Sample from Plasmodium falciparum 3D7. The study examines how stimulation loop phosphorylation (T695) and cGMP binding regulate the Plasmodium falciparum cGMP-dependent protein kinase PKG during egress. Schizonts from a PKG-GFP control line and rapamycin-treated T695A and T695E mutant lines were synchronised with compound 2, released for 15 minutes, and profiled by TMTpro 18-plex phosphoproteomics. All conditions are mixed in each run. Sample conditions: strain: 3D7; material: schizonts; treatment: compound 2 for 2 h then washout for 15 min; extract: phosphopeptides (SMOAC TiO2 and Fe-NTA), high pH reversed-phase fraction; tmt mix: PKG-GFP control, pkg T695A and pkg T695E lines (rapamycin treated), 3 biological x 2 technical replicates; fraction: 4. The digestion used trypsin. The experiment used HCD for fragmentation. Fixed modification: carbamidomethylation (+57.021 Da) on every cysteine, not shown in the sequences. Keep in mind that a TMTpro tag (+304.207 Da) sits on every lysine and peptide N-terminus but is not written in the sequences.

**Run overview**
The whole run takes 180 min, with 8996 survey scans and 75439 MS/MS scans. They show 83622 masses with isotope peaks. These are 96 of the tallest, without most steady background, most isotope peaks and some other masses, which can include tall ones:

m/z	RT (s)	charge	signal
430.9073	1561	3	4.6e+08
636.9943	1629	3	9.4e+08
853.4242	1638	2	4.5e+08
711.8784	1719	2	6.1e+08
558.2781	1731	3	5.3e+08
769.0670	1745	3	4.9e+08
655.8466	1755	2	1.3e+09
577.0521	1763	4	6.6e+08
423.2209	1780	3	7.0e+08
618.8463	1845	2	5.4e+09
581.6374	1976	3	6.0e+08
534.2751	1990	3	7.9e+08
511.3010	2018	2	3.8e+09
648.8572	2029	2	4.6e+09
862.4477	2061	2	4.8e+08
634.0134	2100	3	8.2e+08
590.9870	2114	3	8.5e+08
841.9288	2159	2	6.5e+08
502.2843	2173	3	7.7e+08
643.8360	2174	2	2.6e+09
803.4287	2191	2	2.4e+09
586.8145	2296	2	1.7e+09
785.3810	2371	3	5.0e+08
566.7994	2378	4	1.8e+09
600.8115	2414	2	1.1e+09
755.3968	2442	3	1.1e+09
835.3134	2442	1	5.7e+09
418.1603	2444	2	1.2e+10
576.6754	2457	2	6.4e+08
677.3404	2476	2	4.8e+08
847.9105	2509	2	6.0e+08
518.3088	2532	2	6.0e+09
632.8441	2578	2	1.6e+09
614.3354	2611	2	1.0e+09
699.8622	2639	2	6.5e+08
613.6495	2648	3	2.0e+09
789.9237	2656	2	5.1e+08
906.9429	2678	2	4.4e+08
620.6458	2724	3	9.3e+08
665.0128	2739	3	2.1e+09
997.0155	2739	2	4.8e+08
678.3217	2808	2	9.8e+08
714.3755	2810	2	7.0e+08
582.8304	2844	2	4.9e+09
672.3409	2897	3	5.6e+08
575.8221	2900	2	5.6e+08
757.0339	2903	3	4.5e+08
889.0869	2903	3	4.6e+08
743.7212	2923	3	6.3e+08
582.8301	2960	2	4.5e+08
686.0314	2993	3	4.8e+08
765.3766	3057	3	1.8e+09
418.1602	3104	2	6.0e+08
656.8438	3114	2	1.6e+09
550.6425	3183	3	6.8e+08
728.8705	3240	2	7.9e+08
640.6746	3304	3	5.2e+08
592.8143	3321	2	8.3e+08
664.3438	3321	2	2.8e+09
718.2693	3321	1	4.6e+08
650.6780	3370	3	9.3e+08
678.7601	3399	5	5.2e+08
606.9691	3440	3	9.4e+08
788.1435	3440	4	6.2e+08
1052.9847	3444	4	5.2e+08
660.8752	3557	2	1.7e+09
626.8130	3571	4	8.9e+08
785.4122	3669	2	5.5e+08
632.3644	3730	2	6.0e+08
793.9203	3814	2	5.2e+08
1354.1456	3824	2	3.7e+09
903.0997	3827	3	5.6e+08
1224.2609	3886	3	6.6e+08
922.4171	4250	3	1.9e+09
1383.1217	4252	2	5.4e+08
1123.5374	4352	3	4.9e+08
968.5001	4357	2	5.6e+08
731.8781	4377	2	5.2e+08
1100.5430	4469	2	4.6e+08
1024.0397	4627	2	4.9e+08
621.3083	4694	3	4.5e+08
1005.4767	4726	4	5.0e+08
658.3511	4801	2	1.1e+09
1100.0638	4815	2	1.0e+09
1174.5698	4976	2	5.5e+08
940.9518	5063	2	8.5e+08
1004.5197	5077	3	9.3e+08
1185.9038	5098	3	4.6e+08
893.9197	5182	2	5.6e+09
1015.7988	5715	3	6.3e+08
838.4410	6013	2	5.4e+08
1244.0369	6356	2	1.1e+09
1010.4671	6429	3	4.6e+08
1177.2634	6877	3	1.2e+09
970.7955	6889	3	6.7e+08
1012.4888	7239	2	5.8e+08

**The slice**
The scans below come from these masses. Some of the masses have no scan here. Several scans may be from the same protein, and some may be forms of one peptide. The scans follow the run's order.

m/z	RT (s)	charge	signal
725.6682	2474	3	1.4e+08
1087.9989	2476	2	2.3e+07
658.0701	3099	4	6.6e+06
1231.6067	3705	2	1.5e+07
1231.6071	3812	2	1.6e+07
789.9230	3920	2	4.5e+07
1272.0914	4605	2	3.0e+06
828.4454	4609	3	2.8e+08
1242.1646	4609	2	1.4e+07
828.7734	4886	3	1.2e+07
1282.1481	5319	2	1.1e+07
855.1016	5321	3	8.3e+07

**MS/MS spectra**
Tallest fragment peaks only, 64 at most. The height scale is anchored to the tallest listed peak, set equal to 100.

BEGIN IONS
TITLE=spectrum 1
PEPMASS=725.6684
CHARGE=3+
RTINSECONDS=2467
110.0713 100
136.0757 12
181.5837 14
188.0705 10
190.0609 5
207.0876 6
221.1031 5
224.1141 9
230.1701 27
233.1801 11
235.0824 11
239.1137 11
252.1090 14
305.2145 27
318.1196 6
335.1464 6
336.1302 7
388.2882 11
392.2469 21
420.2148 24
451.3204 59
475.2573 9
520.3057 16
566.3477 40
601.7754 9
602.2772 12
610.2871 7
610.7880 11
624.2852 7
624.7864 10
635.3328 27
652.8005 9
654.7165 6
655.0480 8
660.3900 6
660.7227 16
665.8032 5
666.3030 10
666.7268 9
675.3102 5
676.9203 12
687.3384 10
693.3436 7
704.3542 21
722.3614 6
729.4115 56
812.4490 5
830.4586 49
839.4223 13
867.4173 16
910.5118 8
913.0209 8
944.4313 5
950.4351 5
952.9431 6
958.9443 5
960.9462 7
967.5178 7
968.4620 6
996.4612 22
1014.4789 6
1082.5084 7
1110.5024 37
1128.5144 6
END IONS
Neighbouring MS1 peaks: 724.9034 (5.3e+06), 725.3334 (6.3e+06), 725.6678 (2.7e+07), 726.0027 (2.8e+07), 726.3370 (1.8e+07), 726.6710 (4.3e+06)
Identified fragments: y1 at 451.32, y2 at 566.35, y3 at 729.41, y4 at 830.46, y5 at 967.52, y8²⁺ at 687.34, b1 at 392.25, b2 at 520.31, b3 at 635.33, y4-H2O at 812.45, y5-H2O²⁺ at 475.26, b4-H3PO4 at 704.35, b5-H3PO4 at 867.42, b6-H3PO4 at 996.46, b7-H3PO4 at 1110.50, b8-H3PO4²⁺ at 624.29, internal HT-H2O at 221.10, internal NH-CO at 224.11, internal HT at 239.11, internal NH at 252.11, imm H at 110.07, imm Y at 136.08, cleaved tag at 305.21, b8-H3PO4²⁺ iso1 at 624.79
First choice: SQDS[Phospho]YENHTYDK
ID confidence: 99%
Protein: Regulator of chromosome condensation, putative (PF3D7_0711500, C0H4M6)

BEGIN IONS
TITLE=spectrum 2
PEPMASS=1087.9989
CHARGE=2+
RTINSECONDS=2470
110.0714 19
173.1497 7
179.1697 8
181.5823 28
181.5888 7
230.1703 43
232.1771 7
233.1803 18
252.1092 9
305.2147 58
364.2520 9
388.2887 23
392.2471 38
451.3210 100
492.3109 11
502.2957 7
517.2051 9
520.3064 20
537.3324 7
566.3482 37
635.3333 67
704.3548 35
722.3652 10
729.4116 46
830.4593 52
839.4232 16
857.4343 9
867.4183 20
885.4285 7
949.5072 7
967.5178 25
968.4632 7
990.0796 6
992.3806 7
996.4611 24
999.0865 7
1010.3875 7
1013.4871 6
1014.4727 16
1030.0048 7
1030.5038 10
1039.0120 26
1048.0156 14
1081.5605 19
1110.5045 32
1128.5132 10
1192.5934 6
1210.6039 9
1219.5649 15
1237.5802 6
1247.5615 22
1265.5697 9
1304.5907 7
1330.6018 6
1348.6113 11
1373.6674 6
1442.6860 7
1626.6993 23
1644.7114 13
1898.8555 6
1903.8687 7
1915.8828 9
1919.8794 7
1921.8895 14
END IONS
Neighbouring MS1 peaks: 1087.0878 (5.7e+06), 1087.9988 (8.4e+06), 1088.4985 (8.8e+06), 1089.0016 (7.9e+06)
The same neutral mass as scan 1, at another charge and at about the same time. Recurring here: that scan's b1, b2, b3, y1, y2, y3, y4 and y5.
Identified fragments: y1 at 451.32, y2 at 566.35, y3 at 729.41, y4 at 830.46, y5 at 967.52, y6 at 1081.56, y7 at 1210.60, y8 at 1373.67, b1 at 392.25, b2 at 520.31, b3 at 635.33, y5-H2O at 949.51, y7-H2O at 1192.59, y9-H3PO4 at 1442.69, b2-H2O at 502.30, b4-H3PO4 at 704.35, b5-H3PO4 at 867.42, b6-H3PO4 at 996.46, b7-H3PO4 at 1110.50, b8-H3PO4 at 1247.56, b9-H3PO4 at 1348.61, b11-H3PO4 at 1626.70, a1 at 364.25, a2 at 492.31, precursor-H3PO4²⁺ at 1039.01, internal NH at 252.11, internal HTYD at 517.21, imm H at 110.07, cleaved tag at 305.21
First choice: SQDS[Phospho]YENHTYDK
ID confidence: 99%
Protein: Regulator of chromosome condensation, putative (PF3D7_0711500, C0H4M6)

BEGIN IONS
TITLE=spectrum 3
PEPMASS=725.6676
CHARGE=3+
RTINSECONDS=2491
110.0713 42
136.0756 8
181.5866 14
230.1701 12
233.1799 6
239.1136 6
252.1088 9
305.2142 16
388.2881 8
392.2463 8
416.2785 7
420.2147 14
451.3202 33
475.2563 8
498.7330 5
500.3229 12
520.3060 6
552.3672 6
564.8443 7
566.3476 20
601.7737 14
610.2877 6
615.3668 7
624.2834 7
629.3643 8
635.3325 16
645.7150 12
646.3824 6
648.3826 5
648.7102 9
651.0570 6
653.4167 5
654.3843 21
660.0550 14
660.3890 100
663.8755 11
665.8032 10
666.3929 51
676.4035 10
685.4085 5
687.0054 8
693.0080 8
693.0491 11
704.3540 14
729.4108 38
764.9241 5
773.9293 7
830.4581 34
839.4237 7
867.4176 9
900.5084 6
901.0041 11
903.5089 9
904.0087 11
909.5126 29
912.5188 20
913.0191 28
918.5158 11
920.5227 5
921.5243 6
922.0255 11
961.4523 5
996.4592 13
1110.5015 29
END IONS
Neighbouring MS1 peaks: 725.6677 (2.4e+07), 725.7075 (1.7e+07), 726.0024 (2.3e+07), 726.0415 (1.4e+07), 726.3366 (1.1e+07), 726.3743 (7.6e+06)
Same neutral mass as scan 2, at another charge and at about the same time. The peaks in common include that scan's b1, b2, b3, y1, y2, y3 and y4.
Identified fragments: y1 at 451.32, y2 at 566.35, y3 at 729.41, y4 at 830.46, b1 at 392.25, b2 at 520.31, b3 at 635.33, y5-H2O²⁺ at 475.26, b4-H3PO4 at 704.35, b5-H3PO4 at 867.42, b6-H3PO4 at 996.46, b7-H3PO4 at 1110.50, b8-H3PO4²⁺ at 624.28, precursor-H3PO4³⁺ at 693.01, imm H at 110.07, imm Y at 136.08, cleaved tag at 305.21
First choice: SQDS[Phospho]YENHTYDK
ID confidence: 99%
Protein: Regulator of chromosome condensation, putative (PF3D7_0711500, C0H4M6)

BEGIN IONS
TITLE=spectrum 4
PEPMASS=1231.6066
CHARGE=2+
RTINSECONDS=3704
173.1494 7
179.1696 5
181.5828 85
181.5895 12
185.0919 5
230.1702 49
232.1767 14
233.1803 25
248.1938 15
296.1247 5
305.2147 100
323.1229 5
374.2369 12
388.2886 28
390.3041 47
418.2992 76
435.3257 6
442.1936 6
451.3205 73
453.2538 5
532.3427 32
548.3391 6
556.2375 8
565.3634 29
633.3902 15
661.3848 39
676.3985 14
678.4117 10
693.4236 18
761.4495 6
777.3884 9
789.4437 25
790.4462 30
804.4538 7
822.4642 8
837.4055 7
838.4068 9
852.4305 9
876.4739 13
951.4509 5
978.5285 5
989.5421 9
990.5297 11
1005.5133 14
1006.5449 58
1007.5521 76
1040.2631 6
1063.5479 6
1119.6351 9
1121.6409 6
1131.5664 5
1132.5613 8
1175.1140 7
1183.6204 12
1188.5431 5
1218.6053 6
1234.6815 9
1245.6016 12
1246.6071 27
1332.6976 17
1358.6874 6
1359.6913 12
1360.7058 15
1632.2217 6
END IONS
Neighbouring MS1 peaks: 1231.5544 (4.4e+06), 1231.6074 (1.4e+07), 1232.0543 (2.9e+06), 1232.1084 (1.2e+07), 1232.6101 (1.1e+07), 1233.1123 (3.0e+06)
Identified fragments: y1 at 451.32, y2 at 565.36, y3 at 693.42, y4 at 822.46, y6 at 1006.54, y7 at 1119.64, b1 at 418.30, b2 at 532.34, b3 at 661.38, b4 at 789.44, b5 at 876.47, b6 at 1005.51, y2-NH3 at 548.34, y3-NH3 at 676.40, y4-H2O at 804.45, y13-H3PO4²⁺ at 852.43, b8-H3PO4 at 1131.57, b9-H3PO4 at 1245.60, b10-H3PO4 at 1358.69, a1 at 390.30, a3 at 633.39, a4 at 761.45, internal PS at 185.09, internal PSEQ at 442.19, internal PSEQN at 556.24, cleaved tag at 305.21
First choice: INEQSEGS[Phospho]NLPSEQNK
ID confidence: 99%
Protein: Regulator of chromosome condensation, putative (PF3D7_0711500, C0H4M6)

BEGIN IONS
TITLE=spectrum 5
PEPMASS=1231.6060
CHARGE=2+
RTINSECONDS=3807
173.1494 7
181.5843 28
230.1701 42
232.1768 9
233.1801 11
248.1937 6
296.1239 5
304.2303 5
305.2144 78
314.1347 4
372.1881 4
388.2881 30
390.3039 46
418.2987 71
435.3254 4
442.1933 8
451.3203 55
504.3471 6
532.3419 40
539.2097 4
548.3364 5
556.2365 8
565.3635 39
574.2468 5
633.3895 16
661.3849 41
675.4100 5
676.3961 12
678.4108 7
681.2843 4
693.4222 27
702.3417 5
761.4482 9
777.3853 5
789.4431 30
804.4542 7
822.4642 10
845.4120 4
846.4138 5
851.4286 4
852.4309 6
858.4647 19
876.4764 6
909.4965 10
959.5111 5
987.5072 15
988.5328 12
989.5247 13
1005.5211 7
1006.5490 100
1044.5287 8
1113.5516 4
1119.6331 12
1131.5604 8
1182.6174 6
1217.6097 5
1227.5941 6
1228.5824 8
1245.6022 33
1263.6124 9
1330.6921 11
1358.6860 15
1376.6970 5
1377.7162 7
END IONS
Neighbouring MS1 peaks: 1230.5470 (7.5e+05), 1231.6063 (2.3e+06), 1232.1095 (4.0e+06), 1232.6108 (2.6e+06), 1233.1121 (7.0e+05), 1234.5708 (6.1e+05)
The same precursor as scan 4, but 2 min later. Shared peaks include that scan's b5, b6, y1, y2, y3, y4, y6 and y7.
Identified fragments: y1 at 451.32, y2 at 565.36, y3 at 693.42, y4 at 822.46, y5 at 909.50, y6 at 1006.55, y7 at 1119.63, b1 at 418.30, b2 at 532.34, b3 at 661.38, b4 at 789.44, b5 at 876.48, b6 at 1005.52, y2-NH3 at 548.34, y3-H2O at 675.41, y3-NH3 at 676.40, y4-H2O at 804.45, y6-H2O at 988.53, y6-NH3 at 989.52, y13-H3PO4²⁺ at 852.43, b5-H2O at 858.46, b6-H2O at 987.51, b7-H2O at 1044.53, b8-H3PO4 at 1131.56, b9-H3PO4 at 1245.60, b10-H3PO4 at 1358.69, a1 at 390.30, a2 at 504.35, a3 at 633.39, a4 at 761.45, precursor-H3PO4²⁺ at 1182.62, internal PSE-H2O at 296.12, internal PSE at 314.13, internal PSEQ at 442.19, internal PSEQN at 556.24, cleaved tag at 305.21
First choice: INEQSEGS[Phospho]NLPSEQNK
ID confidence: 80%
Lower-ranked matches: INEQS[Phospho]EGSNLPSEQNK (20%)
Too few site-determining ions to place the modification firmly.
Protein: Regulator of chromosome condensation, putative (PF3D7_0711500, C0H4M6)

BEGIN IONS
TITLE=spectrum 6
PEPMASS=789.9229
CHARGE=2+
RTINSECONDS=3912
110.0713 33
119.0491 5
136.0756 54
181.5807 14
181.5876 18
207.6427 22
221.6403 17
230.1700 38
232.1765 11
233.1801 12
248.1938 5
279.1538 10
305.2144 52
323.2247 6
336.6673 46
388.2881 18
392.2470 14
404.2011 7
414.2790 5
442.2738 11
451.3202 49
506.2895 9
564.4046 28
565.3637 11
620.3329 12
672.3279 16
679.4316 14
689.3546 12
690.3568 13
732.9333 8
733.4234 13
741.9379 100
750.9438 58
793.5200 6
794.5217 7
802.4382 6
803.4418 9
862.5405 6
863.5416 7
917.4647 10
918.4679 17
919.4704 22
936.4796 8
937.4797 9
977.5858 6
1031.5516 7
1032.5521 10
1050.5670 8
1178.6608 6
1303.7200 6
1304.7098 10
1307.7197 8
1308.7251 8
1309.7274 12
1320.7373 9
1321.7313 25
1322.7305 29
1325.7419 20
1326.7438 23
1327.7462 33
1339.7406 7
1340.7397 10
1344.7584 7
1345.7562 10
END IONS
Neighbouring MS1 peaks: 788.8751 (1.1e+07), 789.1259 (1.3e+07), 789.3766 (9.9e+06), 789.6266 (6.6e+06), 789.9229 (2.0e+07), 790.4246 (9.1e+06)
Identified fragments: y1 at 451.32, y2 at 564.40, y3 at 679.43, b1 at 392.25, b2 at 506.29, b3 at 620.33, b4-H3PO4 at 689.35, b5-H3PO4 at 802.44, b6-H3PO4 at 917.46, cleaved tag at 305.21
First choice: SNNS[Phospho]IDLK
ID confidence: 90%
Protein: Regulator of chromosome condensation, putative (PF3D7_0711500, C0H4M6)

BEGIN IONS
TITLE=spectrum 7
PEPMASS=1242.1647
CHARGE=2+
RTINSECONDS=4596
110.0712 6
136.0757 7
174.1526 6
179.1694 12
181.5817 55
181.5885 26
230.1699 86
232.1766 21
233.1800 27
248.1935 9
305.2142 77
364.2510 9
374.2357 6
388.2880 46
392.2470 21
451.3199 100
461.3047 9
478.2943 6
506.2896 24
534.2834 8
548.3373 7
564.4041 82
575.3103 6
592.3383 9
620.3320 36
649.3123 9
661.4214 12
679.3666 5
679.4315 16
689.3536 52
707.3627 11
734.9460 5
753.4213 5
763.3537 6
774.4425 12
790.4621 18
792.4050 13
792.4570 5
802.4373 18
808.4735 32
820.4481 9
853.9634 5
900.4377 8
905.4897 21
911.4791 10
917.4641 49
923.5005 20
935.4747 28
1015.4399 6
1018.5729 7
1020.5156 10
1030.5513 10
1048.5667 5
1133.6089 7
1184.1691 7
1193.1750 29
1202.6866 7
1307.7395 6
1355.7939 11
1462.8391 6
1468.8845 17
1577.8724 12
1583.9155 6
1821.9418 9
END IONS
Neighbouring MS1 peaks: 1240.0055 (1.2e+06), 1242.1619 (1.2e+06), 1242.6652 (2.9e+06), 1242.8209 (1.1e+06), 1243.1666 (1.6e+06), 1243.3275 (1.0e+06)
Compared with scan 6, the neutral mass is about 904.48 Da heavier. Recurring here: scan 6's b1, b2, b3, y1, y2 and y3.
Identified fragments: y1 at 451.32, y2 at 564.40, y3 at 679.43, y4 at 808.47, y5 at 923.50, y6 at 1355.79, y7 at 1468.88, y7²⁺ at 734.95, y8 at 1583.92, y8²⁺ at 792.46, b1 at 392.25, b2 at 506.29, b3 at 620.33, b6 at 1015.44, y3-H2O at 661.42, y4-H2O at 790.46, y5-H2O at 905.49, b4-H3PO4 at 689.35, b5-H3PO4 at 802.44, b6-H3PO4 at 917.46, b7-H3PO4 at 1030.55, b8-H3PO4 at 1462.84, b9-H3PO4 at 1577.87, b10-H3PO4²⁺ at 853.96, b11-H3PO4 at 1821.94, b11-H3PO4²⁺ at 911.48, a1 at 364.25, a2 at 478.29, a3 at 592.34, precursor-H3PO4²⁺ at 1193.18, internal KD at 548.34, internal KDED at 792.41, cleaved tag at 305.21
First choice: SNNS[Phospho]IDLKDEDIK
ID confidence: 99%
Protein: Regulator of chromosome condensation, putative (PF3D7_0711500, C0H4M6)

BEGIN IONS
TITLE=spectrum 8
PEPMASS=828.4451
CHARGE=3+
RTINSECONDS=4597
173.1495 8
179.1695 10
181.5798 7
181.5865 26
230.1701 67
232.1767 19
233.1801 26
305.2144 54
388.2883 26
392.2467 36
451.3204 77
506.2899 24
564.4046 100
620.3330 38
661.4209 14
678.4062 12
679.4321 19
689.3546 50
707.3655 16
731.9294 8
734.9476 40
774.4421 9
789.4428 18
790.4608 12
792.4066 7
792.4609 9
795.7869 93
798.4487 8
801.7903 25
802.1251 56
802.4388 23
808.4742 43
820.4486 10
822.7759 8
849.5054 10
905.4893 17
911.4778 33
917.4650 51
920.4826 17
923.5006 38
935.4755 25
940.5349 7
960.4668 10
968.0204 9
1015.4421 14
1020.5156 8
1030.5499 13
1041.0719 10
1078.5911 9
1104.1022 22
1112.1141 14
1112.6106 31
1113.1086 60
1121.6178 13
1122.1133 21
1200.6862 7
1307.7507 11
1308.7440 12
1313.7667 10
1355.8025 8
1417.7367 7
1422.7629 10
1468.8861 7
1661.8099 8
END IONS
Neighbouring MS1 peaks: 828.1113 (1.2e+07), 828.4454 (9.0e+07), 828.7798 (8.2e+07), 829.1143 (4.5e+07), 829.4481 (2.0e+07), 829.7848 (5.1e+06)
Same neutral mass as scan 7, in a different charge state and at about the same time. The peaks in common include scan 7's y2, y3, y4, y5, y6, y7, y7²⁺ and y8²⁺.
Identified fragments: y1 at 451.32, y2 at 564.40, y3 at 679.43, y4 at 808.47, y5 at 923.50, y6 at 1355.80, y6²⁺ at 678.41, y7 at 1468.89, y7²⁺ at 734.95, y8²⁺ at 792.46, b1 at 392.25, b2 at 506.29, b3 at 620.33, b6 at 1015.44, b11²⁺ at 960.47, y3-H2O at 661.42, y4-H2O at 790.46, y5-H2O at 905.49, y11-H3PO4²⁺ at 940.53, b4-H3PO4 at 689.35, b5-H3PO4 at 802.44, b6-H3PO4 at 917.47, b7-H3PO4 at 1030.55, b8-H3PO4²⁺ at 731.93, b9-H3PO4²⁺ at 789.44, b11-H3PO4²⁺ at 911.48, b12-H3PO4²⁺ at 968.02, precursor-H3PO4³⁺ at 795.79, precursor-NH3³⁺ at 822.78, internal KDED at 792.41, cleaved tag at 305.21
First choice: SNNS[Phospho]IDLKDEDIK
ID confidence: 99%
Protein: Regulator of chromosome condensation, putative (PF3D7_0711500, C0H4M6)

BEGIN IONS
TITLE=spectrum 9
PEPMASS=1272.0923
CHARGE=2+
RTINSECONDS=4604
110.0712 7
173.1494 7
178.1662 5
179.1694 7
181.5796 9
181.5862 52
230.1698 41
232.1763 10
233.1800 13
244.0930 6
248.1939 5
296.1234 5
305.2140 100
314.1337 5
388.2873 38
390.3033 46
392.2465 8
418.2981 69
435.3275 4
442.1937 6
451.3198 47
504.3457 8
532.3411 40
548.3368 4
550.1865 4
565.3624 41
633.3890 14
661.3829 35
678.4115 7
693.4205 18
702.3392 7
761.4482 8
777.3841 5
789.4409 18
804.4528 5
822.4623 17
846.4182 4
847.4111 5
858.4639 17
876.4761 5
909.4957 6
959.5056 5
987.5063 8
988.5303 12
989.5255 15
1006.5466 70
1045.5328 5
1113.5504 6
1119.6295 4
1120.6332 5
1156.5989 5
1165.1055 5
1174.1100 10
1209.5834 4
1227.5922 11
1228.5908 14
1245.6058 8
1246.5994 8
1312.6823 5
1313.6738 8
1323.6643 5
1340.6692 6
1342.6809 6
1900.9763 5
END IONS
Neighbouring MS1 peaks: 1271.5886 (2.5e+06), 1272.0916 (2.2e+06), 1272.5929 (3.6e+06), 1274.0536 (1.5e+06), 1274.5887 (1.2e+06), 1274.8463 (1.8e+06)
Identified fragments: y1 at 451.32, y2 at 565.36, y3 at 693.42, y4 at 822.46, y5 at 909.50, y6 at 1006.55, y7 at 1119.63, b1 at 418.30, b2 at 532.34, b3 at 661.38, b4 at 789.44, y2-NH3 at 548.34, y4-H2O at 804.45, y6-H2O at 988.53, y6-NH3 at 989.53, b5-H3PO4 at 858.46, b6-H3PO4 at 987.51, a1 at 390.30, a2 at 504.35, a3 at 633.39, a4 at 761.45, internal NE at 244.09, internal PSE-H2O at 296.12, internal PSE at 314.13, internal PSEQ at 442.19, cleaved tag at 305.21, y7 iso1 at 1120.63
First choice: INEQS[Phospho]EGS[Phospho]NLPSEQNK selected as M+1
ID confidence: 98%
Protein: Regulator of chromosome condensation, putative (PF3D7_0711500, C0H4M6)

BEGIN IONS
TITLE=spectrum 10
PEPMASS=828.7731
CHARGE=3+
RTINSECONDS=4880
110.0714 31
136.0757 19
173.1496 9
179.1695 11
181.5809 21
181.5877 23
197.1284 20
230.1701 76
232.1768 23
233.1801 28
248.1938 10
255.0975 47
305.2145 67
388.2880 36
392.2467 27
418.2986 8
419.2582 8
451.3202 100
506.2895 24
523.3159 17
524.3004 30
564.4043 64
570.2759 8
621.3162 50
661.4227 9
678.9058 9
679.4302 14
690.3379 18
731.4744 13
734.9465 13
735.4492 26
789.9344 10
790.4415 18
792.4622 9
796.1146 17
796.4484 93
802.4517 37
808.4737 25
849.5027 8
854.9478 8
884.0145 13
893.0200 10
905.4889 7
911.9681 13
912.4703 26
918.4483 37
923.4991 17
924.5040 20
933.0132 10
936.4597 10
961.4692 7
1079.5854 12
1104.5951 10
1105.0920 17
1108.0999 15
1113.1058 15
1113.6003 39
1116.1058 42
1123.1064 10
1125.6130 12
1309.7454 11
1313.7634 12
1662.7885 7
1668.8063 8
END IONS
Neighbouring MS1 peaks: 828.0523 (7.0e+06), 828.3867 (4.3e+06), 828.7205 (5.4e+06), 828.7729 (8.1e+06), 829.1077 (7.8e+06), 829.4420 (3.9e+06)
Relative to scan 7, this peptide measures about 0.98 Da heavier. The peaks in common include that scan's b2, y1, y2, y3, y4, y5, y7²⁺ and y8²⁺. Shifted by that mass: that scan's b3 to 621.32.
Identified fragments: y1 at 451.32, y2 at 564.40, y3 at 679.43, y4 at 808.47, y5 at 923.50, y7²⁺ at 734.95, y8²⁺ at 792.46, b1 at 392.25, b2 at 506.29, b3 at 621.32, y3-H2O at 661.42, y5-H2O at 905.49, b4-H3PO4 at 690.34, b6-H3PO4 at 918.45, b9-H3PO4²⁺ at 789.93, b11-H3PO4²⁺ at 911.97, precursor-H3PO4³⁺ at 796.11, cleaved tag at 305.21, b9-H3PO4²⁺ iso1 at 790.44, b11-H3PO4²⁺ iso1 at 912.47, y5 iso1 at 924.50
First choice: SNN[Deamidated]S[Phospho]IDLKDEDIK
ID confidence: 90%
Protein: Regulator of chromosome condensation, putative (PF3D7_0711500, C0H4M6)

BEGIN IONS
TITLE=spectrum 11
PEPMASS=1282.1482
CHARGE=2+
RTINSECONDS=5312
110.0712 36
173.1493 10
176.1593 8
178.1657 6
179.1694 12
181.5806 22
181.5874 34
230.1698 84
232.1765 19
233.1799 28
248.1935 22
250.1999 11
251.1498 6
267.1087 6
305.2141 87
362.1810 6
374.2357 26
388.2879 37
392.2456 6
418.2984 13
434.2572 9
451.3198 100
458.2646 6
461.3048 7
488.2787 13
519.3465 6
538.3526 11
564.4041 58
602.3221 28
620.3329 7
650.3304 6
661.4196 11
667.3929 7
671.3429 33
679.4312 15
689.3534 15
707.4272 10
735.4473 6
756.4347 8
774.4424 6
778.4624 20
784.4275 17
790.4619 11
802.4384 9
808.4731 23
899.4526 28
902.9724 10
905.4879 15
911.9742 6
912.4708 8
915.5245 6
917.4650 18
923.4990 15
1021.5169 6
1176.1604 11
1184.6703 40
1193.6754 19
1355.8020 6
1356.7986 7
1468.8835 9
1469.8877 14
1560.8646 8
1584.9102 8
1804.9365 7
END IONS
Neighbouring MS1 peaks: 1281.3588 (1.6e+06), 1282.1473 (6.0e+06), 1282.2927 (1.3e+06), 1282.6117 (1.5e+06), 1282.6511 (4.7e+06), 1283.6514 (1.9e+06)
Relative to scan 7, the neutral mass is about 79.97 Da heavier. Recurring here: that scan's y1, y2, y3, y4, y5, y6 and y7.
Identified fragments: y1 at 451.32, y2 at 564.40, y3 at 679.43, y4 at 808.47, y5 at 923.50, y6 at 1355.80, y7 at 1468.88, y3-H2O at 661.42, y4-H2O at 790.46, y5-H2O at 905.49, b2-H3PO4 at 488.28, b3-H3PO4 at 602.32, cleaved tag at 305.21, y6 iso1 at 1356.80, y7 iso1 at 1469.89
First choice: S[Phospho]NNS[Phospho]IDLKDEDIK
ID confidence: 99%
Protein: Regulator of chromosome condensation, putative (PF3D7_0711500, C0H4M6)

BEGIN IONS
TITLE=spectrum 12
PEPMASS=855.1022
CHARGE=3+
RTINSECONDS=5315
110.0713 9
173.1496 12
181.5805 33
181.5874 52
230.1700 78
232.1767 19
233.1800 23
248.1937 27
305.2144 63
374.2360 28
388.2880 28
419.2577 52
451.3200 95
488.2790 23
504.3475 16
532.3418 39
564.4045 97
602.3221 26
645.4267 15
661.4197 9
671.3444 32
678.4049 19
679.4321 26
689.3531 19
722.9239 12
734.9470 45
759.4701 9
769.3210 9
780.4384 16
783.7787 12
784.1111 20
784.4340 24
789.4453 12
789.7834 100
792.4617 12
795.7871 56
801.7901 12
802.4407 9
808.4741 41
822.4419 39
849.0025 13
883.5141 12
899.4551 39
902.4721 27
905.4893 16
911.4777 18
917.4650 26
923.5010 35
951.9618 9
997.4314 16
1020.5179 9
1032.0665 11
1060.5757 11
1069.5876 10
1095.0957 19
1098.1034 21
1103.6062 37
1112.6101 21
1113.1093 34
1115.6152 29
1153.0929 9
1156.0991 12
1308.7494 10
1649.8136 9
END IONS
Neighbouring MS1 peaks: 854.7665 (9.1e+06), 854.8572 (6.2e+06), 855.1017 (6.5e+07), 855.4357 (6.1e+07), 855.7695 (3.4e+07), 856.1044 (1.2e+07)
The same neutral mass as scan 11, in a different charge state and at about the same time. Recurring here: scan 11's y1, y2, y3, y4 and y5.
Identified fragments: y1 at 451.32, y2 at 564.40, y3 at 679.43, y4 at 808.47, y5 at 923.50, y6²⁺ at 678.40, y7²⁺ at 734.95, y8²⁺ at 792.46, y9²⁺ at 849.00, y3-H2O at 661.42, y5-H2O at 905.49, y10-H3PO4²⁺ at 883.51, b2-H3PO4 at 488.28, b3-H3PO4 at 602.32, b4-H3PO4 at 769.32, b6-H3PO4 at 997.43, precursor-H3PO4³⁺ at 822.44, cleaved tag at 305.21
First choice: S[Phospho]NNS[Phospho]IDLKDEDIK
ID confidence: 99%
Protein: Regulator of chromosome condensation, putative (PF3D7_0711500, C0H4M6)

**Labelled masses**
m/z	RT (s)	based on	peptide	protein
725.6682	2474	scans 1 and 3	SQDS[Phospho]YENHTYDK	Regulator of chromosome condensation, putative (C0H4M6)
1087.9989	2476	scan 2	SQDS[Phospho]YENHTYDK	Regulator of chromosome condensation, putative (C0H4M6)
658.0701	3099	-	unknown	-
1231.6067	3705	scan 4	INEQSEGS[Phospho]NLPSEQNK	Regulator of chromosome condensation, putative (C0H4M6)
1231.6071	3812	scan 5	INEQSEGS[Phospho]NLPSEQNK (site uncertain)	Regulator of chromosome condensation, putative (C0H4M6)
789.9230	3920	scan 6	SNNS[Phospho]IDLK	Regulator of chromosome condensation, putative (C0H4M6)
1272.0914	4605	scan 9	INEQS[Phospho]EGS[Phospho]NLPSEQNK selected as M+1	Regulator of chromosome condensation, putative (C0H4M6)
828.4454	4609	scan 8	SNNS[Phospho]IDLKDEDIK	Regulator of chromosome condensation, putative (C0H4M6)
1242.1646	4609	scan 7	SNNS[Phospho]IDLKDEDIK	Regulator of chromosome condensation, putative (C0H4M6)
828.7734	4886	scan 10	SNN[Deamidated]S[Phospho]IDLKDEDIK	Regulator of chromosome condensation, putative (C0H4M6)
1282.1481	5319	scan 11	S[Phospho]NNS[Phospho]IDLKDEDIK	Regulator of chromosome condensation, putative (C0H4M6)
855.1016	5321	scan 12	S[Phospho]NNS[Phospho]IDLKDEDIK	Regulator of chromosome condensation, putative (C0H4M6)

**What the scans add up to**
- Scans 1, 2, 3, 4, 5, 6, 7, 8, 9, 10, 11 and 12: 4 peptides of Regulator of chromosome condensation, putative (PF3D7_0711500, C0H4M6). These scans cover residues 175-199 and 573-588 of its 688 residues.